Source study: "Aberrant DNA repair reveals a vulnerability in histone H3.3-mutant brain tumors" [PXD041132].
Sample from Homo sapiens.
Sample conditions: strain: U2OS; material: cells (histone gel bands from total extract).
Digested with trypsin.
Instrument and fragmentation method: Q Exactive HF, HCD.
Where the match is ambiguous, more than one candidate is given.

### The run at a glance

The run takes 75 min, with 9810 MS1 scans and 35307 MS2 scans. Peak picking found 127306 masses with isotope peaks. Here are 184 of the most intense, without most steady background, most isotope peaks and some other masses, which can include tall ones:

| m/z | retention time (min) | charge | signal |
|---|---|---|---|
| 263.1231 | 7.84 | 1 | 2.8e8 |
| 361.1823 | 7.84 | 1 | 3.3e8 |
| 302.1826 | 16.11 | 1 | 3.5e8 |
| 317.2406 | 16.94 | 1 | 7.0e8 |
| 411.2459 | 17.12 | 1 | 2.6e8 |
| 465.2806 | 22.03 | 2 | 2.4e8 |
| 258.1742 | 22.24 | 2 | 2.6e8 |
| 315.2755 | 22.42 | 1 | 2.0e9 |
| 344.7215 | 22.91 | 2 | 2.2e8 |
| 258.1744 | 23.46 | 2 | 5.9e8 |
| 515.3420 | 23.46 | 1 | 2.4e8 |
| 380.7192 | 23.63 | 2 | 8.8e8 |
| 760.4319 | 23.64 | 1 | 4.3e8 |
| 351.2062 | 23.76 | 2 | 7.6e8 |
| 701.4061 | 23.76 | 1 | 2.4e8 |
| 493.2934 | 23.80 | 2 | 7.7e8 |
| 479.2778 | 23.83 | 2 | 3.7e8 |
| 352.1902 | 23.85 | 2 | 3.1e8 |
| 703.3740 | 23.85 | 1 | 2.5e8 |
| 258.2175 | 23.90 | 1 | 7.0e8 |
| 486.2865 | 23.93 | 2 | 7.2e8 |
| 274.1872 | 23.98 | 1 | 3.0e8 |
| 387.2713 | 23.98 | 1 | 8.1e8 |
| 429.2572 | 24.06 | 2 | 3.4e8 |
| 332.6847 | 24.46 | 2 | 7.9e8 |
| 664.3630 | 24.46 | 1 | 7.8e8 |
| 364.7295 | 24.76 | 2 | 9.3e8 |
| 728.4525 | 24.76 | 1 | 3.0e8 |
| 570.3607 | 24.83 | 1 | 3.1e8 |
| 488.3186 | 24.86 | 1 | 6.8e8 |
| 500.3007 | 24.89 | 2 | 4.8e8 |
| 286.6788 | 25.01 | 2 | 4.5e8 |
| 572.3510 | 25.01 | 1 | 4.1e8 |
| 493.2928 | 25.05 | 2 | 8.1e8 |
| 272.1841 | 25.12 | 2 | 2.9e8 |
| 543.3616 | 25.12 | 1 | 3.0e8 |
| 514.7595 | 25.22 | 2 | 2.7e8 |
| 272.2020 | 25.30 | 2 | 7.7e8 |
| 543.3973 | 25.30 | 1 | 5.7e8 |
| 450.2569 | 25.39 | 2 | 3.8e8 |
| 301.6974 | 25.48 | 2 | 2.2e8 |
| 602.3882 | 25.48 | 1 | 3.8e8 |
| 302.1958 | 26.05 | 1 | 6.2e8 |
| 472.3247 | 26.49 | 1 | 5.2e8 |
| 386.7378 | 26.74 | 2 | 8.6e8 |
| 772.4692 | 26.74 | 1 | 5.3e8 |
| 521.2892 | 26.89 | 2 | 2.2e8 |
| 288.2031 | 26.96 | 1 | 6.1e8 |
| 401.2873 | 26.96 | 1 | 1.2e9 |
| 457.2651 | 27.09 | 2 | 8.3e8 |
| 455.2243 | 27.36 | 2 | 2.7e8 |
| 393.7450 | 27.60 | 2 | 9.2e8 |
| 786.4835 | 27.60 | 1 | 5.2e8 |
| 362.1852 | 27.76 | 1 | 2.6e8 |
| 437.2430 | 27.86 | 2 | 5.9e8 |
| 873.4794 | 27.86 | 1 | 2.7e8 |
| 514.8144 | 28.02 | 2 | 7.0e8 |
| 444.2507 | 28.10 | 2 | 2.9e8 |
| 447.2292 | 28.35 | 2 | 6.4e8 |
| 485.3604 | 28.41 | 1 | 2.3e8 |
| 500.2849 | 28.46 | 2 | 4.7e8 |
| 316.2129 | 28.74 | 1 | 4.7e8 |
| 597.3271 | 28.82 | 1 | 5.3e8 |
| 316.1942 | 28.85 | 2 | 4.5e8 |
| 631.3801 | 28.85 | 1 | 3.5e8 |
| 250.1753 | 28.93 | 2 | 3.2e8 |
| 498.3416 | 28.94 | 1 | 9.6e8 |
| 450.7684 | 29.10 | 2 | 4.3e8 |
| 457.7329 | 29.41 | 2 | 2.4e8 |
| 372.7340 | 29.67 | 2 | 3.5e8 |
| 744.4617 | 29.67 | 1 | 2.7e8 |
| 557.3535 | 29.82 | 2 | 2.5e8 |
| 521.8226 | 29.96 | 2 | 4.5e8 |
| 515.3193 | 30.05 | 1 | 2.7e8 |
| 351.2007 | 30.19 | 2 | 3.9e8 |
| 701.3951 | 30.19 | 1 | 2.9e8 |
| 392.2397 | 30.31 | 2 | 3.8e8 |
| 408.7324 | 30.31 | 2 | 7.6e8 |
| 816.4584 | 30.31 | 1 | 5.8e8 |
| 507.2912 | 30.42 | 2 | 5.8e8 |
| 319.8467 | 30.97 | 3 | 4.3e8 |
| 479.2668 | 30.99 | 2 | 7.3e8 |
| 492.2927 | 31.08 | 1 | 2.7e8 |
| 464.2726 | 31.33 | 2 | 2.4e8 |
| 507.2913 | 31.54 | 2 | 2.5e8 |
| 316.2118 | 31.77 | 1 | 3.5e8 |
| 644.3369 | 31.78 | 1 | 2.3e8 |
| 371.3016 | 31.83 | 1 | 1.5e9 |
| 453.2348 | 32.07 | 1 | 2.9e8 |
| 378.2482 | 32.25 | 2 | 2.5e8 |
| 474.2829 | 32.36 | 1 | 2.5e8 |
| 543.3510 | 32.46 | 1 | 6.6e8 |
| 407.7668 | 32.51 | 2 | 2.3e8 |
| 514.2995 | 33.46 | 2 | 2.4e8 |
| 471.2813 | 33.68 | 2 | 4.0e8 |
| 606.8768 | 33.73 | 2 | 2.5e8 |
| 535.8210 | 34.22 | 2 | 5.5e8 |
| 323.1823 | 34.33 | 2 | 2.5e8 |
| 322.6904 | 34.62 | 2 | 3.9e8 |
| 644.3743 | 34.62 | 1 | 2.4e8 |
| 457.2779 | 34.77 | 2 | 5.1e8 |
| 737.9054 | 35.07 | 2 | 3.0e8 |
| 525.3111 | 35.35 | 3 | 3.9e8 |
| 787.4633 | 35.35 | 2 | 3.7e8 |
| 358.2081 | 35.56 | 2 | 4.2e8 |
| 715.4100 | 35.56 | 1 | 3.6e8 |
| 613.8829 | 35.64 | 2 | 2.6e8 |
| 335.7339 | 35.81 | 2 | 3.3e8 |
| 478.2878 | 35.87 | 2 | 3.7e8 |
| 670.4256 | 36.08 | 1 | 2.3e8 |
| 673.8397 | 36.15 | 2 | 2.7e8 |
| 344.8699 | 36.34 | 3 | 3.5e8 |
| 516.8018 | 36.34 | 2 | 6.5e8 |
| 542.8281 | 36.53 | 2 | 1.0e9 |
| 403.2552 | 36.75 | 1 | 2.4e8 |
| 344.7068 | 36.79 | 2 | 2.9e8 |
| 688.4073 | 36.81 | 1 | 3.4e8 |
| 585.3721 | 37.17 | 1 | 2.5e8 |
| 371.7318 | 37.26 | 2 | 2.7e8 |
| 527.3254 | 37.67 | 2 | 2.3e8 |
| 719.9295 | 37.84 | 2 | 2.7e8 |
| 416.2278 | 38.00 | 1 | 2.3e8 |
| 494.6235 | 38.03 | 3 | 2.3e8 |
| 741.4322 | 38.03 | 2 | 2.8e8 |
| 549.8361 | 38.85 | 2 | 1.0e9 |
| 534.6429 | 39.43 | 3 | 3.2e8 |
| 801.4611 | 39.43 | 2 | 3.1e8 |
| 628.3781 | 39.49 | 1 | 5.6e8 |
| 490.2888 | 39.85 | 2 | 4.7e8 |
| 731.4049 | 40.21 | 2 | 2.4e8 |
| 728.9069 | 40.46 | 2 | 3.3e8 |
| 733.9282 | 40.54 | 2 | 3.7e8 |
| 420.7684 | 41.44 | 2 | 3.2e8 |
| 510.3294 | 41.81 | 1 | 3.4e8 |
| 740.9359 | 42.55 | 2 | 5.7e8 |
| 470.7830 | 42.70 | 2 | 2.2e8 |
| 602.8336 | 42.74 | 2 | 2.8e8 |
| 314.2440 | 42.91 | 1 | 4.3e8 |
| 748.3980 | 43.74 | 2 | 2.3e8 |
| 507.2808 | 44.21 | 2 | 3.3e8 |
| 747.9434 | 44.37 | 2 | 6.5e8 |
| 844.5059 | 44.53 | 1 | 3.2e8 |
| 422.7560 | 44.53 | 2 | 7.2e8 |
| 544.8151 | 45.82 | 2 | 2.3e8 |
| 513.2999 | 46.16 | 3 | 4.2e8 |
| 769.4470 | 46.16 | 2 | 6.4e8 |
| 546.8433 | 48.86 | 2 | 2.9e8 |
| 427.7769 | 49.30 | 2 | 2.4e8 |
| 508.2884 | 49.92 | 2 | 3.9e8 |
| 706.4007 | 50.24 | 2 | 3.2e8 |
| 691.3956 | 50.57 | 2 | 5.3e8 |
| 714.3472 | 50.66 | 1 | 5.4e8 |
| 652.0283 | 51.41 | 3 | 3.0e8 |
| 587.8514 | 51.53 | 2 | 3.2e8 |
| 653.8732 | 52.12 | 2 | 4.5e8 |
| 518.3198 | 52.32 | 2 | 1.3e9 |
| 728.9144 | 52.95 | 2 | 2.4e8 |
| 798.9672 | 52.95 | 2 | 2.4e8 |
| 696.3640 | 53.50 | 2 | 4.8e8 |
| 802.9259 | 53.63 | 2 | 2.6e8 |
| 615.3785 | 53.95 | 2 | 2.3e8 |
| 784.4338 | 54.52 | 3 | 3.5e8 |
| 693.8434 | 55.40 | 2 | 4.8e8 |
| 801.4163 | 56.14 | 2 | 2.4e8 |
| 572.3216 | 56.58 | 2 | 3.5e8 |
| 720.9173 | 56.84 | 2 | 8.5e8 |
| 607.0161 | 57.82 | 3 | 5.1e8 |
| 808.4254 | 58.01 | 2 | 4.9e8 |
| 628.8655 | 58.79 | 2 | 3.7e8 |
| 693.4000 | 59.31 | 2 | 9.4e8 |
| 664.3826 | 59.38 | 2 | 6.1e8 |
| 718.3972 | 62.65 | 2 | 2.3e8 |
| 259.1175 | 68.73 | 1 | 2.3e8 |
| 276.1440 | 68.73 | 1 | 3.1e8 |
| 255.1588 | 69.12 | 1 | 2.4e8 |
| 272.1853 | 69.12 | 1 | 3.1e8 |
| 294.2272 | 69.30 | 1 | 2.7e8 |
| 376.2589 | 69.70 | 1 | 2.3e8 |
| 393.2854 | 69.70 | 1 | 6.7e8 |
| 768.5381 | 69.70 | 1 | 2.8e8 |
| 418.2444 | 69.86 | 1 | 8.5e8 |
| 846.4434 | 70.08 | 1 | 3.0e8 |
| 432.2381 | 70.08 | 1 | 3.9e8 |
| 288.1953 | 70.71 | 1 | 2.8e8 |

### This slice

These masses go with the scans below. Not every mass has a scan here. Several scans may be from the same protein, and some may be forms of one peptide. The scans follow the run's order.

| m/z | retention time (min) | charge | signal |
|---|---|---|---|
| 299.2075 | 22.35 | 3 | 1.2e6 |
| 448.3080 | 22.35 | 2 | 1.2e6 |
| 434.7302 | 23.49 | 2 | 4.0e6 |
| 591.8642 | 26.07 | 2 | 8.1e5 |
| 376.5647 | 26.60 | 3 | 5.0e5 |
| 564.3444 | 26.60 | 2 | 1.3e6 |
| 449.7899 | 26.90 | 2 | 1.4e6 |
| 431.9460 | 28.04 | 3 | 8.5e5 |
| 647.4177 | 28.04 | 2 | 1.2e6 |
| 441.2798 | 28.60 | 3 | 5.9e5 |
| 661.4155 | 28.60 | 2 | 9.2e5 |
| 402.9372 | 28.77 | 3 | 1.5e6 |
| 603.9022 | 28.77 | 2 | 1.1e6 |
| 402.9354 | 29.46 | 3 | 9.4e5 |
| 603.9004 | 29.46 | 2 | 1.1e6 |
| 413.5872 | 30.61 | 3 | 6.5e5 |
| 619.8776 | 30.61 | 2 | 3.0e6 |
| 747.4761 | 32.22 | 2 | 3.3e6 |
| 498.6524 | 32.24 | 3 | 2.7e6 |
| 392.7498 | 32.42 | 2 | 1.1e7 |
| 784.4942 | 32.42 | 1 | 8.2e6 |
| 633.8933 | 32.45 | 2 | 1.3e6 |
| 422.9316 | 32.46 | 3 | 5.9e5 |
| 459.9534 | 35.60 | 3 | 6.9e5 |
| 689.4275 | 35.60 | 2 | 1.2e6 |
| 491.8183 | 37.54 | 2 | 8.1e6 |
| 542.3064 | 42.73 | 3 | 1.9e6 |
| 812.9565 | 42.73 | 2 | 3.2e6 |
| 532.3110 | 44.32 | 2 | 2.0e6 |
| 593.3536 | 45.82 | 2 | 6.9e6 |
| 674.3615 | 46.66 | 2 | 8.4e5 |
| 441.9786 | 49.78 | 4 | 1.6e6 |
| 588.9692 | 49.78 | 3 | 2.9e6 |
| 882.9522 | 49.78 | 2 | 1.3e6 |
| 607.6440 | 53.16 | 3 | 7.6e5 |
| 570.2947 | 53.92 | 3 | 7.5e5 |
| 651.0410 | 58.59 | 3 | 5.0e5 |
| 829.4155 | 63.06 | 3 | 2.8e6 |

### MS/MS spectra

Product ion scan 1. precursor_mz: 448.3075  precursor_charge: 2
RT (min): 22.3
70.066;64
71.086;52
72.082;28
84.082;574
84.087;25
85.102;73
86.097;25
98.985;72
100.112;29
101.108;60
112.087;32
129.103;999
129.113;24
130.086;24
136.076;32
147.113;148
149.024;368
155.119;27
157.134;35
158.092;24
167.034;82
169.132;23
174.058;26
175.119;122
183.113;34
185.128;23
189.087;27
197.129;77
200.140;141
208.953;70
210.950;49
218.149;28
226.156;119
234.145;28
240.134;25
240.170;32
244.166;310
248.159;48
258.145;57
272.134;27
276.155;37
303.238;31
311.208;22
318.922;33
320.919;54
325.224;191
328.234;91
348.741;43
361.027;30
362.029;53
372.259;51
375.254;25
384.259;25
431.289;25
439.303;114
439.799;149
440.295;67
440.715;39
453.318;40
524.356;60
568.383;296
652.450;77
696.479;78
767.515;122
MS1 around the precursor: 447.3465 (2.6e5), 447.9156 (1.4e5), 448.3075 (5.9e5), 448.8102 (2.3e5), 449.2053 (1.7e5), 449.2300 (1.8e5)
Annotated peaks:
129.103 y1-H2O
84.082 imm K-NH3
244.166 y2
568.383 y5
325.224 int. KPV
439.799 p-NH3++
147.113 y1
200.140 b2
767.515 y7
226.156 y2-H2O
439.303 p-H2O++
328.234 b3
696.479 y6
652.450 b6
70.066 imm P
524.356 b5
101.108 a1
372.259 y3
348.741 y6++
453.318 y4-H2O
183.113 b2-NH3
72.082 imm V
375.254 b7++
384.259 y7++
130.086 y1-NH3
311.208 b3-NH3
Likeliest peptide: KAKPVKPK, 99%
Source protein: Histone H1.0 (H1-0, P07305)

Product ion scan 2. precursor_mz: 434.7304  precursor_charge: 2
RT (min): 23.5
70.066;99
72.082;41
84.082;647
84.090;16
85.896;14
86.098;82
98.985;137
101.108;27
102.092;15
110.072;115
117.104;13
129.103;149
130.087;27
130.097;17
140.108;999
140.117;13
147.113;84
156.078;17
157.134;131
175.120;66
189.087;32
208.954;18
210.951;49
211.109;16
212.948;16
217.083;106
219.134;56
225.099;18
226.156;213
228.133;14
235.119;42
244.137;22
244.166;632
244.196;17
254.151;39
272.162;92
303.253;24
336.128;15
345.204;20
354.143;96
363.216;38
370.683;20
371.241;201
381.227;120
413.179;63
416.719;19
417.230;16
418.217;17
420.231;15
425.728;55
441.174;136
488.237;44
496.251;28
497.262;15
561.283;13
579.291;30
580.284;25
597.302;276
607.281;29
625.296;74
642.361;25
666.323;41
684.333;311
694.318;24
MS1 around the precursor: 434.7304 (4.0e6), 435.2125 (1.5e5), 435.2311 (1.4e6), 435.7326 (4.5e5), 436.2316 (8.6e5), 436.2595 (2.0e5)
Annotated peaks:
84.082 imm K-NH3
244.166 y2
684.333 y6
597.302 y5
226.156 y2-H2O
129.103 y1-H2O
441.174 int. STDH
157.134 a1
381.227 y3
110.072 imm H
70.066 imm P
354.143 int. TDH
272.162 b2
147.113 y1
625.296 b5
425.728 p-H2O++
488.237 b4
666.323 y6-H2O
254.151 b2-H2O
363.216 y3-H2O
579.291 y5-H2O
607.281 b5-H2O
496.251 y4
101.108 imm K
130.087 y1-NH3
336.128 int. TDH-H2O
Likeliest peptide: K(prop)STDHPK, 80%; or (prop)-KSTDHPK, 5%
Same sequence; the site is what is uncertain.
Source protein: Histone H1.0 (H1-0, P07305)

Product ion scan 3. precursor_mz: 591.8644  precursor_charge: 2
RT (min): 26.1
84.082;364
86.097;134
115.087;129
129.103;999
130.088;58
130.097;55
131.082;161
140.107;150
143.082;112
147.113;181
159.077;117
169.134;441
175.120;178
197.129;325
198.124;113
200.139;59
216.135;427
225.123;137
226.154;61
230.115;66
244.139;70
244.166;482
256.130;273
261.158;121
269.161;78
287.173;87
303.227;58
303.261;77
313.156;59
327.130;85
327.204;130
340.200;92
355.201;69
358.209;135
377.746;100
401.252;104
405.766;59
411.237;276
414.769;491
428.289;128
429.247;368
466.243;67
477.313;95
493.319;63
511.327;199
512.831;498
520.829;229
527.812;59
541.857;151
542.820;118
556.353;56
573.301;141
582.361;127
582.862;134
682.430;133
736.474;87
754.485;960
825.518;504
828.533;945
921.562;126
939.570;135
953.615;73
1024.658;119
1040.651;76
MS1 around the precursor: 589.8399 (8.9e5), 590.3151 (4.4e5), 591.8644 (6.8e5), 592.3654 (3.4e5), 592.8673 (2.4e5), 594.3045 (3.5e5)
Annotated peaks:
129.103 y1-H2O
754.485 y6
825.518 y7
244.166 y2
429.247 b5
84.082 imm K-NH3
411.237 b5-H2O
520.829 y9++
511.327 int. PTKK(prop)
147.113 y1
358.209 b4
939.570 b9
582.862 p-H2O++
327.204 int. PTK
115.087 a2
428.289 y3
921.562 b9-H2O
143.082 b2
401.252 a5
377.746 y6++
477.313 y8++
340.200 b4-H2O
287.173 int. ASK
736.474 y6-H2O
269.161 int. ASK-H2O
1040.651 y9
953.615 y8
230.115 b3
226.154 y2-H2O
130.088 y1-NH3
556.353 y10++
Likeliest peptide: AASKAPTKK(prop)PK, 90%
Source protein: Histone H1.0 (H1-0, P07305)

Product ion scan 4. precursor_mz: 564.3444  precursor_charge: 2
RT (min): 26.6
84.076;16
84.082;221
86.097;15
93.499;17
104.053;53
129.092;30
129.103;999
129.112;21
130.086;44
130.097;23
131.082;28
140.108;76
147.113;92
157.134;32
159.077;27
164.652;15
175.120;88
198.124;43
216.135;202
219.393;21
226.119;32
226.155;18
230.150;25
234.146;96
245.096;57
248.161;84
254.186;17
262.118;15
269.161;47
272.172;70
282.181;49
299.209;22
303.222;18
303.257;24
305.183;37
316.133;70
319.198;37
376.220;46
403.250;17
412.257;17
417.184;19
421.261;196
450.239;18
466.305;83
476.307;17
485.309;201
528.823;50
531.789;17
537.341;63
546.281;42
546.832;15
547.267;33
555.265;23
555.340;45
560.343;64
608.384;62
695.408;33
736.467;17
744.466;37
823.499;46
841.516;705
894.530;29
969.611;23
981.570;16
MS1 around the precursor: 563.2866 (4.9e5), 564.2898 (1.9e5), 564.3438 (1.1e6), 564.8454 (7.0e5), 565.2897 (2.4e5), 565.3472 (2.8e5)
Annotated peaks:
129.103 y1-H2O
841.516 y7
84.082 imm K-NH3
216.135 y2-H2O
485.309 y8++
421.261 y7++
234.146 y2
147.113 y1
466.305 int. PK(prop)K(prop)
560.343 y5
537.341 int. PK(prop)K(prop)A
528.823 y9++
282.181 int. PK(prop)
269.161 b3-H2O
823.499 b7
376.220 y4
555.340 p-H2O++
130.086 y1-NH3
305.183 y3
744.466 y6
695.408 int. PK(prop)K(prop)AAS
131.082 a2
159.077 b2
969.611 y8
226.155 int. KP
254.186 int. PK(prop)-CO
412.257 b7++
403.250 b7-H2O++
476.307 y8-H2O++
981.570 b9
Likeliest peptide: ASKPK(prop)K(prop)AASK, 90%
Source protein: Histone H1.0 (H1-0, P07305)

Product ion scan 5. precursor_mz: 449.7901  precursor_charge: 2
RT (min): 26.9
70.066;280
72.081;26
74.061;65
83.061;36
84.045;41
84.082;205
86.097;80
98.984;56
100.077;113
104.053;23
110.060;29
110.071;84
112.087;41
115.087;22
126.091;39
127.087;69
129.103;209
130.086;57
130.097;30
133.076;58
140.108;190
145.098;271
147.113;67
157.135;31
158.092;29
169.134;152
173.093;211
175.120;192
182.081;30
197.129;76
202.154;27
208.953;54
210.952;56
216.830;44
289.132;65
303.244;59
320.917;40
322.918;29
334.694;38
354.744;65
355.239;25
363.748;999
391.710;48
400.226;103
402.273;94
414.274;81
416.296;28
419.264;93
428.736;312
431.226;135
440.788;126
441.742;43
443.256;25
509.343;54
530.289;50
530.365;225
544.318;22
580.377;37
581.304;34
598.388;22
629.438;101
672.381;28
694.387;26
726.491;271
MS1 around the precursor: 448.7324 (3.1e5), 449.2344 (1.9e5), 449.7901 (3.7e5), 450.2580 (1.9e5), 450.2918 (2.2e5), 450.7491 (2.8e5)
Annotated peaks:
363.748 y6++
70.066 imm P
145.098 a2
726.491 y6
530.365 y4
173.093 b2
129.103 y1-H2O
84.082 imm K-NH3
169.134 int. PV-CO
440.788 p-H2O++
629.438 y5
402.273 y3
414.274 y7++
197.129 int. PV
147.113 y1
74.061 imm T
130.086 y1-NH3
509.343 int. PVKK(prop)
72.081 imm V
355.239 y6-NH3++
Likeliest peptide: ATPVKK(prop)AK, 85%
Source protein: Histone H1.0 (H1-0, P07305)

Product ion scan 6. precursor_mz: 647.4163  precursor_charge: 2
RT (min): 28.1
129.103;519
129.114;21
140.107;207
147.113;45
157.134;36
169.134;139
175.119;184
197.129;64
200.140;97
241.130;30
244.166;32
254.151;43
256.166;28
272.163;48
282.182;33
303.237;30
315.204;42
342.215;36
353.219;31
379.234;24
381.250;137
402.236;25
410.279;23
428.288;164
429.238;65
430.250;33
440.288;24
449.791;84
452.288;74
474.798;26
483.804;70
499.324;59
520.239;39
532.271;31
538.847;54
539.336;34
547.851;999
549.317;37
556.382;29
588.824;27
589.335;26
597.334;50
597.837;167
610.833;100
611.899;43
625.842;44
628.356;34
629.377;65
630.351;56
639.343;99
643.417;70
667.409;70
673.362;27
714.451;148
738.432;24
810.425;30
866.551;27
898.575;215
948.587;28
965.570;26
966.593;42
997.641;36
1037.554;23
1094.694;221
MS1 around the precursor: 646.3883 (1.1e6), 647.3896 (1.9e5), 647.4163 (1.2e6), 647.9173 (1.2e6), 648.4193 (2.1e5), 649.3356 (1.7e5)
Annotated peaks:
547.851 y9++
129.103 y1-H2O
1094.694 y9
898.575 y7
428.288 y3
714.451 y6
169.134 int. PV-CO
381.250 int. PVK(prop)
200.140 b2
449.791 y7++
452.288 int. PVK(prop)A
643.417 y5
197.129 int. PV
499.324 y8++
538.847 y9-H2O++
147.113 y1
611.899 y10++
997.641 y8
539.336 y9-NH3++
282.182 b5-NH3++
556.382 y4
256.166 int. K(prop)A
866.551 b8
379.234 b4-NH3
410.279 y3-H2O
Likeliest peptide: AKPVK(prop)ASKPK(prop)K, 90%
Source protein: Histone H1.0 (H1-0, P07305)

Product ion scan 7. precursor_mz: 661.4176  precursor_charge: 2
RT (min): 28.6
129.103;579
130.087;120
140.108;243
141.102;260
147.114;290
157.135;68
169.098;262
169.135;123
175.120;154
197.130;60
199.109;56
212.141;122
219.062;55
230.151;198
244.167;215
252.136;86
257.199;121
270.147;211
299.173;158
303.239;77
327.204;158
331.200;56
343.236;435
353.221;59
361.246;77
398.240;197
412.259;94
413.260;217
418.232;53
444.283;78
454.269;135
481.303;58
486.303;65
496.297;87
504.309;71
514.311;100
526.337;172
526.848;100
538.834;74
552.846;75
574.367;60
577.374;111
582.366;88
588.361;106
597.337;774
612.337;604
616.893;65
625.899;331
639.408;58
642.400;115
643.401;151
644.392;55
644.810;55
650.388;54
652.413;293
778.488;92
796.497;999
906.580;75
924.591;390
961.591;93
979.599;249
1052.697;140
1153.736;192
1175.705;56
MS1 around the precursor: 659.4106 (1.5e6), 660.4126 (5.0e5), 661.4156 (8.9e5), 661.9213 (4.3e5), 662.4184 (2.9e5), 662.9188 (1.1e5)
Annotated peaks:
796.497 y7
129.103 y1-H2O
343.236 y3
924.591 y8
625.899 y11++
652.413 p-H2O++
147.114 y1
169.098 b2
141.102 a2
979.599 b9
270.147 b3
230.151 int. TK
398.240 b4
1153.736 y10
526.337 b5
327.204 int. PTK
1052.697 y9
454.269 int. PK(prop)AT
169.135 int. PV-CO
212.141 int. TK-H2O
257.199 int. KK
130.087 y1-NH3
577.374 y10++
588.361 b11++
526.848 y9++
961.591 b9-H2O
778.488 y7-H2O
252.136 b3-H2O
444.283 y4
906.580 y8-H2O
538.834 b10++
616.893 y11-H2O++
197.130 int. PV
353.221 int. PK(prop)A
481.303 b9-H2O++
199.109 int. PT
650.388 int. PK(prop)ATPV
Likeliest peptide: APTKKPK(prop)ATPVK, 85%
Source protein: Histone H1.0 (H1-0, P07305)

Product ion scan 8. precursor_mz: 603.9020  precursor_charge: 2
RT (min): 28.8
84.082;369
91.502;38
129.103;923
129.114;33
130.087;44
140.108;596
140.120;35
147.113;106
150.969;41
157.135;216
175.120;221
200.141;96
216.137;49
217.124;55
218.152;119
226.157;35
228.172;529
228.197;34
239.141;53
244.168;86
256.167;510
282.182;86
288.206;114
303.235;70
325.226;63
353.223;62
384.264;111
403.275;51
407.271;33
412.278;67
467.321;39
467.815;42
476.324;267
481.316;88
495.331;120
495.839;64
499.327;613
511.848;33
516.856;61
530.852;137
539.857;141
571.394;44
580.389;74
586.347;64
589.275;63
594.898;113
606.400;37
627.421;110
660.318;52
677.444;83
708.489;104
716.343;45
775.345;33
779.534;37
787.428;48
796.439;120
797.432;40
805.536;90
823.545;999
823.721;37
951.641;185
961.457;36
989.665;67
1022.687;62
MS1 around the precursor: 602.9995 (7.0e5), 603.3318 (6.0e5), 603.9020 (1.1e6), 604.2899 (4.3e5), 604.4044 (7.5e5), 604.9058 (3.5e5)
Annotated peaks:
823.545 y7
129.103 y1-H2O
499.327 y4
228.172 a2
256.167 b2
84.082 imm K-NH3
476.324 y8++
157.135 a1
951.641 y8
530.852 b9++
495.331 b8++
218.152 y2
594.898 p-H2O++
384.264 b3
627.421 y5
147.113 y1
708.489 b6
200.141 y2-H2O
805.536 b7
481.316 b4
282.182 b5-NH3++
677.444 int. PVKPK(prop)A
580.389 b5
412.278 y7++
989.665 b8
325.226 int. KPV
353.223 int. PK(prop)A
1022.687 y9
239.141 b2-NH3
403.275 b7++
130.087 y1-NH3
467.815 y8-NH3++
606.400 int. PVKPK(prop)
226.157 int. KP
511.848 y9++
Likeliest peptide: K(prop)AKPVKPK(prop)AK, 90%
Source protein: Histone H1.0 (H1-0, P07305)

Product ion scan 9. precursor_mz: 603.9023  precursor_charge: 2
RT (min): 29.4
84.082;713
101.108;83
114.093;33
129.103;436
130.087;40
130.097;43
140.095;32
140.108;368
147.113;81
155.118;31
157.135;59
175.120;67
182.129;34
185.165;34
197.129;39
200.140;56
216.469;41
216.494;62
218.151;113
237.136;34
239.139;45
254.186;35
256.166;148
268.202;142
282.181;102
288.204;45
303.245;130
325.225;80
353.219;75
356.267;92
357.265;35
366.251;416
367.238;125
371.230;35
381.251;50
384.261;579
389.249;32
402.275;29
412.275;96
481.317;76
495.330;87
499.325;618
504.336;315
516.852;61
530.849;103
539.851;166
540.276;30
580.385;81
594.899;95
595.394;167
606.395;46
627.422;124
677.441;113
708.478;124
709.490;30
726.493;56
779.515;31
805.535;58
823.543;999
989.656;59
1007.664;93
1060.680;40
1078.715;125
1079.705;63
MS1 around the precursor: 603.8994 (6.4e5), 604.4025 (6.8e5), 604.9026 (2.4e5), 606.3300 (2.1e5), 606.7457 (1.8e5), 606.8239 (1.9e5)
The same precursor as scan 8. A modification may sit on another residue here, which would move the fragments between the two sites. Recurring here: that scan's b8++, b9++, y1, y2, y4, y5, y7 and y7++.
Annotated peaks:
823.543 y7
84.082 imm K-NH3
499.325 y4
384.261 b3
129.103 y1-H2O
366.251 b3-H2O
504.336 y8++
595.394 p-NH3++
539.851 y9++
256.166 int. AK(prop)
367.238 b3-NH3
627.422 y5
708.478 b6
218.151 y2
677.441 int. PVKPK(prop)A
530.849 b9++
282.181 b5-NH3++
412.275 y7++
594.899 p-H2O++
1007.664 y8
356.267 a3
495.330 b8++
101.108 a1
147.113 y1
580.385 b5
325.225 int. PVK
481.317 b4
353.219 int. AK(prop)P
989.656 b8
805.535 b7
726.493 y6
200.140 b2
381.251 int. K(prop)PV
130.087 y1-NH3
1060.680 b9
197.129 int. PV
182.129 b2-H2O
402.275 y3
Likeliest peptide: KAK(prop)PVKPK(prop)AK, 90%
Source protein: Histone H1.0 (H1-0, P07305)

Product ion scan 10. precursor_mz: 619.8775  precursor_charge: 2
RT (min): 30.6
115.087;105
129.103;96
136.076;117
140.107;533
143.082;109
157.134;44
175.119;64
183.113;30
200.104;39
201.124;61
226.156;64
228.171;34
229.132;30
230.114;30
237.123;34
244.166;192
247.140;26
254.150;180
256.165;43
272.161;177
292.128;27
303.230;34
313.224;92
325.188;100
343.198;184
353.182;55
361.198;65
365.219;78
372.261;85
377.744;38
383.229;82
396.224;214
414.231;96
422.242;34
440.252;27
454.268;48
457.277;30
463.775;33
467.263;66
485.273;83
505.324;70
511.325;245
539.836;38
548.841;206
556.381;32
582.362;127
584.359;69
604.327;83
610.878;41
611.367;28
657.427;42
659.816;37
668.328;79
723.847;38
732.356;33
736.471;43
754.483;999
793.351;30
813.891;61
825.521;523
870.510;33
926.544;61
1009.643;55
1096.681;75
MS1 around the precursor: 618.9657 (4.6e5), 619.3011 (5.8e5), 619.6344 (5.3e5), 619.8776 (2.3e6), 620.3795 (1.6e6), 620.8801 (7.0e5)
Compared with scan 3, this peptide measures about 56.03 Da heavier. Recurring here: scan 3's b2, b3, y2, y6, y6++ and y7. Shifted by that mass, divided by the ion's charge: that scan's b4 to 414.231, b5 to 485.273, y8 to 1009.643, y8++ to 505.324, y9 to 1096.681.
Annotated peaks:
754.483 y6
825.521 y7
511.325 int. PTK(prop)K
396.224 b4-H2O
548.841 y9++
244.166 y2
343.198 int. ASK(prop)
254.150 int. SK(prop)-H2O
272.161 int. SK(prop)
143.082 b2
115.087 a2
325.188 int. ASK(prop)-H2O
414.231 b4
129.103 y1-H2O
313.224 int. K(prop)K
372.261 y3
485.273 b5
383.229 int. PTK(prop)
365.219 int. PTK(prop)-H2O
1096.681 y9
505.324 y8++
584.359 y10++
467.263 b5-H2O
226.156 y2-H2O
1009.643 y8
454.268 int. K(prop)APT
256.165 int. K(prop)A
736.471 y6-H2O
657.427 y5
610.878 p-H2O++
539.836 y9-H2O++
377.744 y6++
228.171 int. K(prop)A-CO
556.381 y4
457.277 a5
230.114 b3
611.367 p-NH3++
440.252 int. SK(prop)AP
Likeliest peptide: AASK(prop)APTK(prop)KPK, 90%
Source protein: Histone H1.0 (H1-0, P07305)

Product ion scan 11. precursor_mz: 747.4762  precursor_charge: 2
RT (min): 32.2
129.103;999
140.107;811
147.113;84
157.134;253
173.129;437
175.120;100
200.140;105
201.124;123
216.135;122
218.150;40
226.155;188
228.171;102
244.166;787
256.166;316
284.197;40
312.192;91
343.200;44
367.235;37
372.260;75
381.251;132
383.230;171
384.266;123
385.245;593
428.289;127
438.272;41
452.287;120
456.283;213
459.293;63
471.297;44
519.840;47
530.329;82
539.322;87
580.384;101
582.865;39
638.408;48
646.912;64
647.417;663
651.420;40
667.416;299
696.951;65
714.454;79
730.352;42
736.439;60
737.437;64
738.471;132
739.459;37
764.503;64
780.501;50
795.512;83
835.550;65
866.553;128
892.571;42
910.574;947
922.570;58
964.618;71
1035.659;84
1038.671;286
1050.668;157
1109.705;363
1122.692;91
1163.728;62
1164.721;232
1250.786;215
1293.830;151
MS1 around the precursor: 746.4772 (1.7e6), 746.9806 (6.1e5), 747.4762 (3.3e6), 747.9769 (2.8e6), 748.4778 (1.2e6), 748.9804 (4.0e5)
Annotated peaks:
129.103 y1-H2O
910.574 y8
244.166 y2
647.417 y11++
385.245 b3
173.129 a2
1109.705 y10
256.166 int. K(prop)A
667.416 int. PVK(prop)ASK
1038.671 y9
1250.786 b11
456.283 b4
226.155 y2-H2O
1293.830 y11
381.251 int. PVK(prop)
738.471 p-H2O++
428.289 a4
201.124 b2
216.135 int. SK
452.287 int. PVK(prop)A
200.140 int. AK
228.171 int. K(prop)A-CO
1122.692 b10
539.322 int. PVK(prop)AS
147.113 y1
1035.659 b9
795.512 y7-H2O
530.329 y5
714.454 y6
372.260 y3
964.618 b8
696.951 y12++
459.293 y4
780.501 b7
638.408 y11-H2O++
519.840 y9++
471.297 int. K(prop)ASK
343.200 int. K(prop)AS
892.571 y8-H2O
438.272 b4-H2O
284.197 int. VK(prop)
367.235 b3-H2O
Likeliest peptide: TVK(prop)AKPVK(prop)ASKPK, 90%
Source protein: Histone H1.0 (H1-0, P07305)

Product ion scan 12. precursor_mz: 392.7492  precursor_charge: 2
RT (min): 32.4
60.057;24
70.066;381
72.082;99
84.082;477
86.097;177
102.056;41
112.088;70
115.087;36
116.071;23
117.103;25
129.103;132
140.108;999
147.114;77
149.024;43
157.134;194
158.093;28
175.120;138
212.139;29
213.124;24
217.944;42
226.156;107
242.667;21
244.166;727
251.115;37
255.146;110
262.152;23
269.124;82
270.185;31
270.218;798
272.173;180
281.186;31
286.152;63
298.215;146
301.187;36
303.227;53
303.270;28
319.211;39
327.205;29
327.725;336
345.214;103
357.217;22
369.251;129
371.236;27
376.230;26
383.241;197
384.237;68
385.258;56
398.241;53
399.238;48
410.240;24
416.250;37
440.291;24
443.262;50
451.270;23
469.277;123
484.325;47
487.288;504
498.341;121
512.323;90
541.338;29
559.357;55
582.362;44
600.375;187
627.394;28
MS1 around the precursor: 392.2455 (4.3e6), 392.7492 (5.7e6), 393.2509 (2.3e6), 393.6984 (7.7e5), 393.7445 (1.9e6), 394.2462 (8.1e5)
Annotated peaks:
270.218 a2
244.166 y2
487.288 y5
84.082 imm K-NH3
70.066 imm P
157.134 a1
600.375 y6
86.097 imm L/I
298.215 b2
129.103 y1-H2O
369.251 b3
469.277 y5-H2O
226.156 y2-H2O
345.214 y3
147.114 y1
384.237 p-NH3++
398.241 y4-H2O
582.362 y6-H2O
416.250 y4
281.186 b2-NH3
327.205 y3-H2O
541.338 b5
440.291 b4
357.217 int. LAAT
Likeliest peptide: K(prop)LAATPK, 90%
Source protein: Histone H1.0 (H1-0, P07305)

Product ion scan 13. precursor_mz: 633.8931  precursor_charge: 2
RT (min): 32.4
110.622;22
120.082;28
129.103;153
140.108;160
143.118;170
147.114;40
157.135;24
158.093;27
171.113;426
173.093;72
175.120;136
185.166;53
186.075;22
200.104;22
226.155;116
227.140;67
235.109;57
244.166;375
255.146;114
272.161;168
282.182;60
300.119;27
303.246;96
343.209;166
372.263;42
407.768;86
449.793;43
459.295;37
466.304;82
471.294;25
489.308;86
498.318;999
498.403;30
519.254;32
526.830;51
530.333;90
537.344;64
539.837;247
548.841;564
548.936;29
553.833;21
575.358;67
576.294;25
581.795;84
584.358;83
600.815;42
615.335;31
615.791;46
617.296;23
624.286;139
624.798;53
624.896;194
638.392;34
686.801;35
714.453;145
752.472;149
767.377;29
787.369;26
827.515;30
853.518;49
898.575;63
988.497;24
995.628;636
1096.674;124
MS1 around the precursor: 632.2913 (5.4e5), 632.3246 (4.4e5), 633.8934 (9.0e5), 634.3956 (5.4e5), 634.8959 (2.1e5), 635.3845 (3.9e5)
Annotated peaks:
498.318 y8++
995.628 y8
548.841 y9++
171.113 b2
244.166 y2
539.837 y9-H2O++
143.118 a2
272.161 b3
129.103 y1-H2O
752.472 int. PK(prop)K(prop)ASK
714.453 y6
1096.674 y9
226.155 y2-H2O
530.333 y5
489.308 y8-H2O++
584.358 y10++
466.304 int. PK(prop)K(prop)
173.093 int. AT
575.358 y10-H2O++
227.140 y2-NH3
537.344 int. PK(prop)K(prop)A
898.575 y7
282.182 int. PK(prop)
449.793 y7++
372.263 y3
147.114 y1
459.295 y4
471.294 int. K(prop)ASK
Likeliest peptide: VATPK(prop)K(prop)ASKPK, 90%
Source protein: Histone H1.0 (H1-0, P07305)

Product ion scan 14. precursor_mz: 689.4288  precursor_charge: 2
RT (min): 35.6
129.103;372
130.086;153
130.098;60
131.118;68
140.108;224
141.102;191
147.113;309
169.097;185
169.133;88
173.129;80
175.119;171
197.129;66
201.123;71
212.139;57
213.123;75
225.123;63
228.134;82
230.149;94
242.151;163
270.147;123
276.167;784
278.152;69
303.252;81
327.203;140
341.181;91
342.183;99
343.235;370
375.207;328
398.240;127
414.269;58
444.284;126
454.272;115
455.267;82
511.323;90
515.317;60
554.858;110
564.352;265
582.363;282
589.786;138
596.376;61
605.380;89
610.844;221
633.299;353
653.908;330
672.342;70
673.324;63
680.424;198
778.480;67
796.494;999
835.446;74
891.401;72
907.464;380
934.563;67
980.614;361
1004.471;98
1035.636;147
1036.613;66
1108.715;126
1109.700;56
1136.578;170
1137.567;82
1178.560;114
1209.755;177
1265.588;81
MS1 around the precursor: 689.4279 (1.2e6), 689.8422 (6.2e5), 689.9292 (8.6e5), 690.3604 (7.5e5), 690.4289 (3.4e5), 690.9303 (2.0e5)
Compared with scan 7, this peptide measures about 56.02 Da heavier. Recurring here: that scan's b2, b3, b4, y1, y3, y4 and y7. Moved by the same mass, divided by the ion's charge: scan 7's b5 to 582.363, b9 to 1035.636, y8 to 980.614, y9 to 1108.715, y9++ to 554.858.
Annotated peaks:
796.494 y7
129.103 y1-H2O
343.235 y3
980.614 y8
653.908 y11++
147.113 y1
582.363 b5
564.352 b5-H2O
680.424 p-H2O++
141.102 a2
169.097 b2
1209.755 y10
242.151 a3
130.086 y1-NH3
1035.636 b9
327.203 int. PTK
398.240 b4
444.284 y4
1108.715 y9
270.147 b3
554.858 y9++
230.149 int. TK
511.323 int. PTKK(prop)
605.380 y10++
169.133 int. PV-CO
778.480 y7-H2O
934.563 b8
197.129 int. PV
596.376 y10-H2O++
515.317 y5
414.269 int. TKK(prop)
212.139 int. TK-H2O
Likeliest peptide: APTKK(prop)PK(prop)ATPVK, 90%
Source protein: Histone H1.0 (H1-0, P07305)

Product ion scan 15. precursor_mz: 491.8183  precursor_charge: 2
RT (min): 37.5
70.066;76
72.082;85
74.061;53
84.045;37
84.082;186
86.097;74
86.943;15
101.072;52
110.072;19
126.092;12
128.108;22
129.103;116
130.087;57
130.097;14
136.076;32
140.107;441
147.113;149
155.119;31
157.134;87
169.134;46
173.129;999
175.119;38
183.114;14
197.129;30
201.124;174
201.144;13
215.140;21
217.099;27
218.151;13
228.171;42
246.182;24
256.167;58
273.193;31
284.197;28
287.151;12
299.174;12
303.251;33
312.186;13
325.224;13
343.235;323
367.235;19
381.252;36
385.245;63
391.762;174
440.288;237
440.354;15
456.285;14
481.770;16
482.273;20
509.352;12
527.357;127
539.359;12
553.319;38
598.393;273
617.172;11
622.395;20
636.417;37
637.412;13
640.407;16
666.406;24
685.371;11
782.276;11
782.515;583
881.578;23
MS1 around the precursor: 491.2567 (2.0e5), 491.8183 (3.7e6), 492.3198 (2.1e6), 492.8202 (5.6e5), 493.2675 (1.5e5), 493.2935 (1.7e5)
Against scan 11, the neutral mass is about 511.32 Da lighter. Shared peaks include that scan's b2, b3, b4 and y1. Moved by the same mass, divided by the ion's charge: that scan's y9 to 527.357 (y4 here), y10 to 598.393 (y5 here), y11 to 782.515 (y6 here), y11++ to 391.762 (y6++ here).
Annotated peaks:
173.129 a2
782.515 y6
343.235 y3
598.393 y5
440.288 int. K(prop)AK(prop)
84.082 imm K-NH3
391.762 y6++
201.124 b2
147.113 y1
527.357 y4
129.103 y1-H2O
72.082 imm V
70.066 imm P
385.245 b3
256.167 int. K(prop)A
130.087 y1-NH3
74.061 a1
169.134 int. PV-CO
228.171 y2-H2O
381.252 int. K(prop)PV
197.129 int. PV
284.197 int. VK(prop)
246.182 y2
881.578 y7
622.395 b5-H2O
367.235 b3-H2O
640.407 b5
456.285 b4
183.114 b2-H2O
325.224 y3-H2O
539.359 int. VK(prop)AK(prop)
Likeliest peptide: TVK(prop)AK(prop)PVK, 90%
Source protein: Histone H1.0 (H1-0, P07305)

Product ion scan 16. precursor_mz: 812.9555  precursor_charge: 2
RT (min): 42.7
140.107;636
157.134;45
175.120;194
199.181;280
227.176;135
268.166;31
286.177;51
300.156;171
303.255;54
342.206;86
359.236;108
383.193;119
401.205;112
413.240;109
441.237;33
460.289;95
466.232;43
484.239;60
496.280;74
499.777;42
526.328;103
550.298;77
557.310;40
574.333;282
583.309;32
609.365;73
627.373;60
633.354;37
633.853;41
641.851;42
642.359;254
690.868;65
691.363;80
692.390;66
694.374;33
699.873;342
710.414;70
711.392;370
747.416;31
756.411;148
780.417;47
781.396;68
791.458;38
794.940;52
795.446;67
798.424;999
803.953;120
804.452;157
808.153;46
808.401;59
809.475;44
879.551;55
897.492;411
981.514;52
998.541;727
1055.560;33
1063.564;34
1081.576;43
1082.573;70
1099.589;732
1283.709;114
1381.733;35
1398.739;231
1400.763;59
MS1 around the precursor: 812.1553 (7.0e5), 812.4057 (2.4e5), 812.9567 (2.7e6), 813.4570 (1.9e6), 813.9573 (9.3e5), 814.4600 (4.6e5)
Annotated peaks:
798.424 y6
1099.589 y9
998.541 y8
897.492 y7
711.392 y5
699.873 y11++
574.333 y4
199.181 a2
642.359 y10++
1398.739 y11
175.120 y1
300.156 int. DK(prop)
804.452 p-H2O++ M+1
756.411 y12++
227.176 b2
803.953 p-H2O++
383.193 int. DK(prop)T-H2O
1283.709 y10
401.205 int. DK(prop)T
413.240 int. LDK(prop)
526.328 b4
460.289 y3
342.206 b3
691.363 y11-NH3++
550.298 y9++
609.365 b5-H2O
710.414 b6-H2O
781.396 y6-NH3
690.868 y11-H2O++
627.373 b5
981.514 y8-NH3
286.177 int. K(prop)T
780.417 y6-H2O
809.475 b7-H2O
1081.576 y9-H2O
499.777 y8++
633.853 y10-H2O++ M+1
557.310 y4-NH3
633.354 y10-H2O++
747.416 y12-H2O++
268.166 int. K(prop)T-H2O
Likeliest peptide: LLDK(prop)TTVSHNTK(prop)R, 90%
Source protein: NADH-cytochrome b5 reductase 1 (CYB5R1, Q9UHQ9)

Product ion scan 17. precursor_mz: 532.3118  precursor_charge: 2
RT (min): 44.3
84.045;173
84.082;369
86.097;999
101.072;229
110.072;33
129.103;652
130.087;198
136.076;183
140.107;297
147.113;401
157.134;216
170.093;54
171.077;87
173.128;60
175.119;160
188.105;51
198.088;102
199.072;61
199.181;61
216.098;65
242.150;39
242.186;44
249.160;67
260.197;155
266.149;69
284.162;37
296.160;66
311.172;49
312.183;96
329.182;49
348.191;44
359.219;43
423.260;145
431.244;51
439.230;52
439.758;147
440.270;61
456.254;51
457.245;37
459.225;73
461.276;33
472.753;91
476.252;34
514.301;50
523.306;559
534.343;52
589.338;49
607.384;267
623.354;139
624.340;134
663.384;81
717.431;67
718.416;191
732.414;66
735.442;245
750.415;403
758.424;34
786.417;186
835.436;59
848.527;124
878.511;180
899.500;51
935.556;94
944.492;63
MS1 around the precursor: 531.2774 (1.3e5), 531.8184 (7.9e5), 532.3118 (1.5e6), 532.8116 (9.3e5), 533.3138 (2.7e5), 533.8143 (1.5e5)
Annotated peaks:
86.097 imm L/I
129.103 y1-H2O
523.306 p-H2O++
147.113 y1
84.082 imm K-NH3
607.384 y4
735.442 y5
101.072 a1
130.087 y1-NH3
718.416 y5-NH3
786.417 b6-H2O
136.076 imm Y
84.045 imm Q-NH3
260.197 y2
423.260 y3
623.354 b5-H2O
624.340 b5-NH3
848.527 y6
198.088 b2-H2O
312.183 b5-H2O++
935.556 y7
216.098 b2
199.072 b2-NH3
439.230 b4-H2O
188.105 a2
899.500 b7-H2O
311.172 b3-H2O
329.182 b3
589.338 int. IQK(prop)Y
348.191 int. K(prop)Y
242.186 y2-H2O
242.150 int. IQ
457.245 b4
476.252 int. QK(prop)Y
461.276 int. K(prop)YI
Likeliest peptide: QSIQK(prop)YIK, 90%
Source protein: Histone H1.0 (H1-0, P07305)

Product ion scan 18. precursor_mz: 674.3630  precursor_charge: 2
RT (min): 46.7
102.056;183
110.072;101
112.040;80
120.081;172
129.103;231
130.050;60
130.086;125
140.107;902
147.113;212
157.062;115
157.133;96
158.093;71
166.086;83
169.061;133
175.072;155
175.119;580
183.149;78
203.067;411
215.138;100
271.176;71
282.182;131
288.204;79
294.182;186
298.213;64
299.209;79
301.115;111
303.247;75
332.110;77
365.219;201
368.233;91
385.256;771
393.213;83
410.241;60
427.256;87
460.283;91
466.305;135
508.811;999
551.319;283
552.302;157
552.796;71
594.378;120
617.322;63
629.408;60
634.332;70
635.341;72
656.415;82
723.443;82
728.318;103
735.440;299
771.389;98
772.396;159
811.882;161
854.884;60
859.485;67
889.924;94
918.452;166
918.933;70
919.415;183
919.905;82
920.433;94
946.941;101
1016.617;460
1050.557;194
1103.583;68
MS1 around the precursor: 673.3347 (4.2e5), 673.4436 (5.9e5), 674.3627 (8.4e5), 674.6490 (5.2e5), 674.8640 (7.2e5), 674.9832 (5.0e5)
Annotated peaks:
508.811 y8++
1016.617 y8
203.067 b2
735.440 y6
551.319 y5
129.103 y1-H2O
147.113 y1
365.219 y3
294.182 y2
102.056 imm E
120.081 imm F
175.072 a2
466.305 int. PK(prop)K(prop)
130.086 y1-NH3
460.283 y7++
723.443 int. PK(prop)K(prop)SVA
332.110 b3
Likeliest peptide: SDEPK(prop)K(prop)SVAFK, 90%
Source protein: Histone H1.0 (H1-0, P07305)

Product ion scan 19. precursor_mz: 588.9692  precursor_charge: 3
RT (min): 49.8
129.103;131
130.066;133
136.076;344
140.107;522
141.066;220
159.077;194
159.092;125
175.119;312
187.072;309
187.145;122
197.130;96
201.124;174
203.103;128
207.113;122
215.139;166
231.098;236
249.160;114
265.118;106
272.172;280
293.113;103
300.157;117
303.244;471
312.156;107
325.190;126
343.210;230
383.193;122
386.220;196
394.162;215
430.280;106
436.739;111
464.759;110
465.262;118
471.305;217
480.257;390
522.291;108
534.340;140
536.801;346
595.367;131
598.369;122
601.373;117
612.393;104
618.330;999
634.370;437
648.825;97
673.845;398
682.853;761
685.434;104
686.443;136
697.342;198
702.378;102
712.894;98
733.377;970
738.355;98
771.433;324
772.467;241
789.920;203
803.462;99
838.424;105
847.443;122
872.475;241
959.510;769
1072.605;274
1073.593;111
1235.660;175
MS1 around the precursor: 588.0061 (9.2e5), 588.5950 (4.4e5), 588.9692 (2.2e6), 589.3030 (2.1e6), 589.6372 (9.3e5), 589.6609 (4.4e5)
Annotated peaks:
618.330 y10++
733.377 y12++
959.510 y8
682.853 y11++
634.370 y5
673.845 y11-H2O++
480.257 y8++
536.801 y9++
136.076 imm Y
771.433 y6
175.119 y1
187.072 b2
272.172 y2
1072.605 y9
872.475 y7
231.098 int. TE
343.210 y3
471.305 y4
394.162 int. TEY
789.920 y13++
386.220 y6++
159.077 a2
1235.660 y10
201.124 int. LS
215.139 int. LT
203.103 int. TE-CO
187.145 int. LT-CO
383.193 b4-H2O
847.443 y14++
300.157 b3
436.739 y7++
265.118 int. EY-CO
838.424 y14-H2O++
293.113 int. EY
197.130 int. LT-H2O
Likeliest peptide: ADLTEYLSTHYKAPR, 99%
Source protein: Cytochrome b-c1 complex subunit 1, mitochondrial (UQCRC1, P31930)

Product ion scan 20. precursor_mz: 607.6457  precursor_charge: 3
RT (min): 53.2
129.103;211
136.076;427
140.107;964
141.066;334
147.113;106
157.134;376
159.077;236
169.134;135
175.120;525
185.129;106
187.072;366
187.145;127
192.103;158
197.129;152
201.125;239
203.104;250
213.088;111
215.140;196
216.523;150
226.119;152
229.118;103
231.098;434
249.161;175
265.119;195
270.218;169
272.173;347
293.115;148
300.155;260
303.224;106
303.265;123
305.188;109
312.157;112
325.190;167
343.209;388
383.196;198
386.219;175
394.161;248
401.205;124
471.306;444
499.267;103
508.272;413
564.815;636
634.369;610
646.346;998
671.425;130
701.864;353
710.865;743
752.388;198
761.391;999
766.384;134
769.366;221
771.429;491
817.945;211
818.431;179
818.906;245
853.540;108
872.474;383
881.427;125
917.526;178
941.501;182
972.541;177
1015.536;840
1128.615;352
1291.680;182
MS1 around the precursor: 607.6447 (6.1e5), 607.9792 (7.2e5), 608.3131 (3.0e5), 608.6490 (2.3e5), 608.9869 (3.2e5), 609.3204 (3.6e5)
Annotated peaks: nothing assigned
Likeliest peptide: no peptide assigned

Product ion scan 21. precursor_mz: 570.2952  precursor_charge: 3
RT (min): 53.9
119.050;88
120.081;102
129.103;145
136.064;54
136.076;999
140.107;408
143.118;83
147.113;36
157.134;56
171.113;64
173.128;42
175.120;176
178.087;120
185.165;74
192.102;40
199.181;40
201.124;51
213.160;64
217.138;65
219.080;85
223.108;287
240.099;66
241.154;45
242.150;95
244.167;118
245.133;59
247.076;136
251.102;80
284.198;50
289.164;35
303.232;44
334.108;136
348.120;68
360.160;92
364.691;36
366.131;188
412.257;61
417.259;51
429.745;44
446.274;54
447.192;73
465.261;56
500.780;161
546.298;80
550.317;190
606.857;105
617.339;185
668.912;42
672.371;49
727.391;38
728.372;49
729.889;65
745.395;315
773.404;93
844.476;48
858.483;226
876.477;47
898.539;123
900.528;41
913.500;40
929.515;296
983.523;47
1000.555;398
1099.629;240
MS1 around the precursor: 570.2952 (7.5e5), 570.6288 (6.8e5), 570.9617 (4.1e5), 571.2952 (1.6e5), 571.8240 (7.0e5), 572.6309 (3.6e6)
Annotated peaks:
136.076 imm Y
1000.555 y9
745.395 y6
929.515 y8
223.108 a2
1099.629 y10
858.483 y7
550.317 y10++
366.131 b3
617.339 y5
175.120 y1
500.780 y9++
334.108 int. SDM
247.076 int. DM
606.857 y11++
242.150 int. IQ
773.404 y14++
360.160 int. DMI
219.080 int. DM-CO
143.118 int. VA-CO
546.298 y4
251.102 b2
185.165 int. IV-CO
447.192 int. SDMI
348.120 b3-H2O
217.138 int. MI-CO
729.889 y13++
171.113 int. VA
213.160 int. IV
245.133 int. MI
465.261 y8++
417.259 y3
284.198 int. IVA
728.372 y6-NH3
672.371 y12++
983.523 y9-NH3
429.745 y7++
727.391 y6-H2O
364.691 y6-NH3++
289.164 y2
Likeliest peptide: YSDMIVAAIQAEKNR, 99%
Source protein: Histone H1.0 (H1-0, P07305)

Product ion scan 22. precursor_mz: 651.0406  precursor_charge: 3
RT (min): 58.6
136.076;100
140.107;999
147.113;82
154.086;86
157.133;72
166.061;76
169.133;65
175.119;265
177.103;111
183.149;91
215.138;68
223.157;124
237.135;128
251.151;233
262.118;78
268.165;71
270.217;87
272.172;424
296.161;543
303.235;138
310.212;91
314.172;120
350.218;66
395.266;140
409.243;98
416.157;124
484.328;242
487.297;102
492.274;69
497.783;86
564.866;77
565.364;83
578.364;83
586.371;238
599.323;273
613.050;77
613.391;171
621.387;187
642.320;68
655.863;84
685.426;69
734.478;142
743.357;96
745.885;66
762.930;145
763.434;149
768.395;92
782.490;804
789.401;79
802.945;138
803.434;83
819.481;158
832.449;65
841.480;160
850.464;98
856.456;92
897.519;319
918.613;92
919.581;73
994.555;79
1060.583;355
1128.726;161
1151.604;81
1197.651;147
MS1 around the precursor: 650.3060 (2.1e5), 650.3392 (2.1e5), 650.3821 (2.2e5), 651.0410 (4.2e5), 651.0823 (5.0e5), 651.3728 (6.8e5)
Annotated peaks:
782.490 y6
296.161 b2-H2O
1060.583 y8
897.519 y7
599.323 y9++
175.119 y1
586.371 y4
819.481 y13++
763.434 y12++ M+1
1197.651 y9
762.930 y12++
416.157 int. HYD
314.172 b2
487.297 y3
136.076 imm Y
409.243 b3-H2O
655.863 y10++
1151.604 b9-H2O
685.426 y5
Likeliest peptide: EK(prop)LTLLHYDPVVK(prop)QR, 90%
Source protein: Large ribosomal subunit protein bL33m (MRPL33, O75394)

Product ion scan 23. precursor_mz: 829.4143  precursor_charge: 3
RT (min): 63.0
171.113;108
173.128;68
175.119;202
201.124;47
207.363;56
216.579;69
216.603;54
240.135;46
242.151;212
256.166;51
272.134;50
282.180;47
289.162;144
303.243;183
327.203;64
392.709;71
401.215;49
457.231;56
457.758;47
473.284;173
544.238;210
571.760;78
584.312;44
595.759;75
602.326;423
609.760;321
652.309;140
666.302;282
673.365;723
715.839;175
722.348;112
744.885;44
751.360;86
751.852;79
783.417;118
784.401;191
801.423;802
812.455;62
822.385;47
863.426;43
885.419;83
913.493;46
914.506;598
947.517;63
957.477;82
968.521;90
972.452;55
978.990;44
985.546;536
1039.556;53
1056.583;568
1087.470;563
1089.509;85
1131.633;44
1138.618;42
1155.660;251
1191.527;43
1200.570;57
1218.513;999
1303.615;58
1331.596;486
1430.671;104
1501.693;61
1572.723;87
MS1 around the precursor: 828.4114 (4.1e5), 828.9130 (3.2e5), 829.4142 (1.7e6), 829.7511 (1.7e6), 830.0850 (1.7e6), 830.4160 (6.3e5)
Annotated peaks:
1218.513 b10
801.423 y6
673.365 y5
914.506 y7
1056.583 y9
1087.470 b9
985.546 y8
1331.596 b11
602.326 y4
609.760 b10++
666.302 b11++
1155.660 y10
242.151 int. IQ
544.238 b9++
175.119 y1
784.401 y6-NH3
715.839 b12++
473.284 y3
289.162 y2
783.417 y6-H2O
722.348 b6
171.113 int. VA
1430.671 b12
968.521 y8-NH3
751.360 b13++
885.419 b7
1501.693 b13
972.452 b8
1039.556 y9-NH3
256.166 int. AAI
272.134 y2-NH3
401.215 y6++
282.180 int. PK(prop)
457.758 y7++
584.312 y4-H2O
1138.618 y10-NH3
Likeliest peptide: STDHPK(prop)YSDMIVAAIQAEK(prop)NR, 90%
Source protein: Histone H1.0 (H1-0, P07305)

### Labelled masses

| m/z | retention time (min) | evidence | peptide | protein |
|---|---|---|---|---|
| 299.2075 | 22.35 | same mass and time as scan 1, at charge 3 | KAKPVKPK | H1-0 |
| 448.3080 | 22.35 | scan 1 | KAKPVKPK | H1-0 |
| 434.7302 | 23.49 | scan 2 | K(prop)STDHPK (site uncertain) | H1-0 |
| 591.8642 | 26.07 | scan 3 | AASKAPTKK(prop)PK | H1-0 |
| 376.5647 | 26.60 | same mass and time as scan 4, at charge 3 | ASKPK(prop)K(prop)AASK | H1-0 |
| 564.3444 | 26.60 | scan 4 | ASKPK(prop)K(prop)AASK | H1-0 |
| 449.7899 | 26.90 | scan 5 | ATPVKK(prop)AK | H1-0 |
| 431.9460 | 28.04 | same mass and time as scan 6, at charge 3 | AKPVK(prop)ASKPK(prop)K | H1-0 |
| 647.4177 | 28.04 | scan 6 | AKPVK(prop)ASKPK(prop)K | H1-0 |
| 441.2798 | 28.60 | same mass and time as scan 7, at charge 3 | APTKKPK(prop)ATPVK | H1-0 |
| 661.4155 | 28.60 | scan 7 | APTKKPK(prop)ATPVK | H1-0 |
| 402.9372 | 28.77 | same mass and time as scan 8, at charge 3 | K(prop)AKPVKPK(prop)AK | H1-0 |
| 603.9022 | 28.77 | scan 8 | K(prop)AKPVKPK(prop)AK | H1-0 |
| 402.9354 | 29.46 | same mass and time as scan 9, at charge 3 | KAK(prop)PVKPK(prop)AK | H1-0 |
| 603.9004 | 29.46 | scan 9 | KAK(prop)PVKPK(prop)AK | H1-0 |
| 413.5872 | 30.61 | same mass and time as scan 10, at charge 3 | AASK(prop)APTK(prop)KPK | H1-0 |
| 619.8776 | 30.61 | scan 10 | AASK(prop)APTK(prop)KPK | H1-0 |
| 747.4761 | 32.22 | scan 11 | TVK(prop)AKPVK(prop)ASKPK | H1-0 |
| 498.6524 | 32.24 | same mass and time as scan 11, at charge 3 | TVK(prop)AKPVK(prop)ASKPK | H1-0 |
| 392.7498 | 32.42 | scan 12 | K(prop)LAATPK | H1-0 |
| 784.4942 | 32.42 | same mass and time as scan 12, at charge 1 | K(prop)LAATPK | H1-0 |
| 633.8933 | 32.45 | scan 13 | VATPK(prop)K(prop)ASKPK | H1-0 |
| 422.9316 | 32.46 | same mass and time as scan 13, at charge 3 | VATPK(prop)K(prop)ASKPK | H1-0 |
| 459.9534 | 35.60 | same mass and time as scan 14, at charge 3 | APTKK(prop)PK(prop)ATPVK | H1-0 |
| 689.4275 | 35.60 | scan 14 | APTKK(prop)PK(prop)ATPVK | H1-0 |
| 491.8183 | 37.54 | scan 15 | TVK(prop)AK(prop)PVK | H1-0 |
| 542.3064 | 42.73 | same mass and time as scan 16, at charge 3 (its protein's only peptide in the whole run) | LLDK(prop)TTVSHNTK(prop)R | CYB5R1 (rests on one peptide) |
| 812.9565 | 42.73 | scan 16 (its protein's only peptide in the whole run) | LLDK(prop)TTVSHNTK(prop)R | CYB5R1 (rests on one peptide) |
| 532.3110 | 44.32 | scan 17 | QSIQK(prop)YIK | H1-0 |
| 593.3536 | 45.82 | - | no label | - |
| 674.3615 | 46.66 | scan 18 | SDEPK(prop)K(prop)SVAFK | H1-0 |
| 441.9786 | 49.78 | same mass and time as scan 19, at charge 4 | ADLTEYLSTHYKAPR | UQCRC1 |
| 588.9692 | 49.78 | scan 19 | ADLTEYLSTHYKAPR | UQCRC1 |
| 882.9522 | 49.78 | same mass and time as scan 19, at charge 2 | ADLTEYLSTHYKAPR | UQCRC1 |
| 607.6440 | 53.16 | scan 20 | no label | - |
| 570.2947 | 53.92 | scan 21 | YSDMIVAAIQAEKNR | H1-0 |
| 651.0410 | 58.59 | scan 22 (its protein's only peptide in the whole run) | EK(prop)LTLLHYDPVVK(prop)QR | MRPL33 (rests on one peptide) |
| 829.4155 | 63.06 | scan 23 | STDHPK(prop)YSDMIVAAIQAEK(prop)NR | H1-0 |

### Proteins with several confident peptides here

- Scans 1, 2, 3, 4, 5, 6, 7, 8, 9, 10, 11, 12, 13, 14, 15, 17, 18, 21 and 23: 16 peptides of Histone H1.0 (H1-0, P07305). These scans cover residues 21-42, 48-55, 98-108, 117-147, 149-155 and 162-184 of its 194 residues.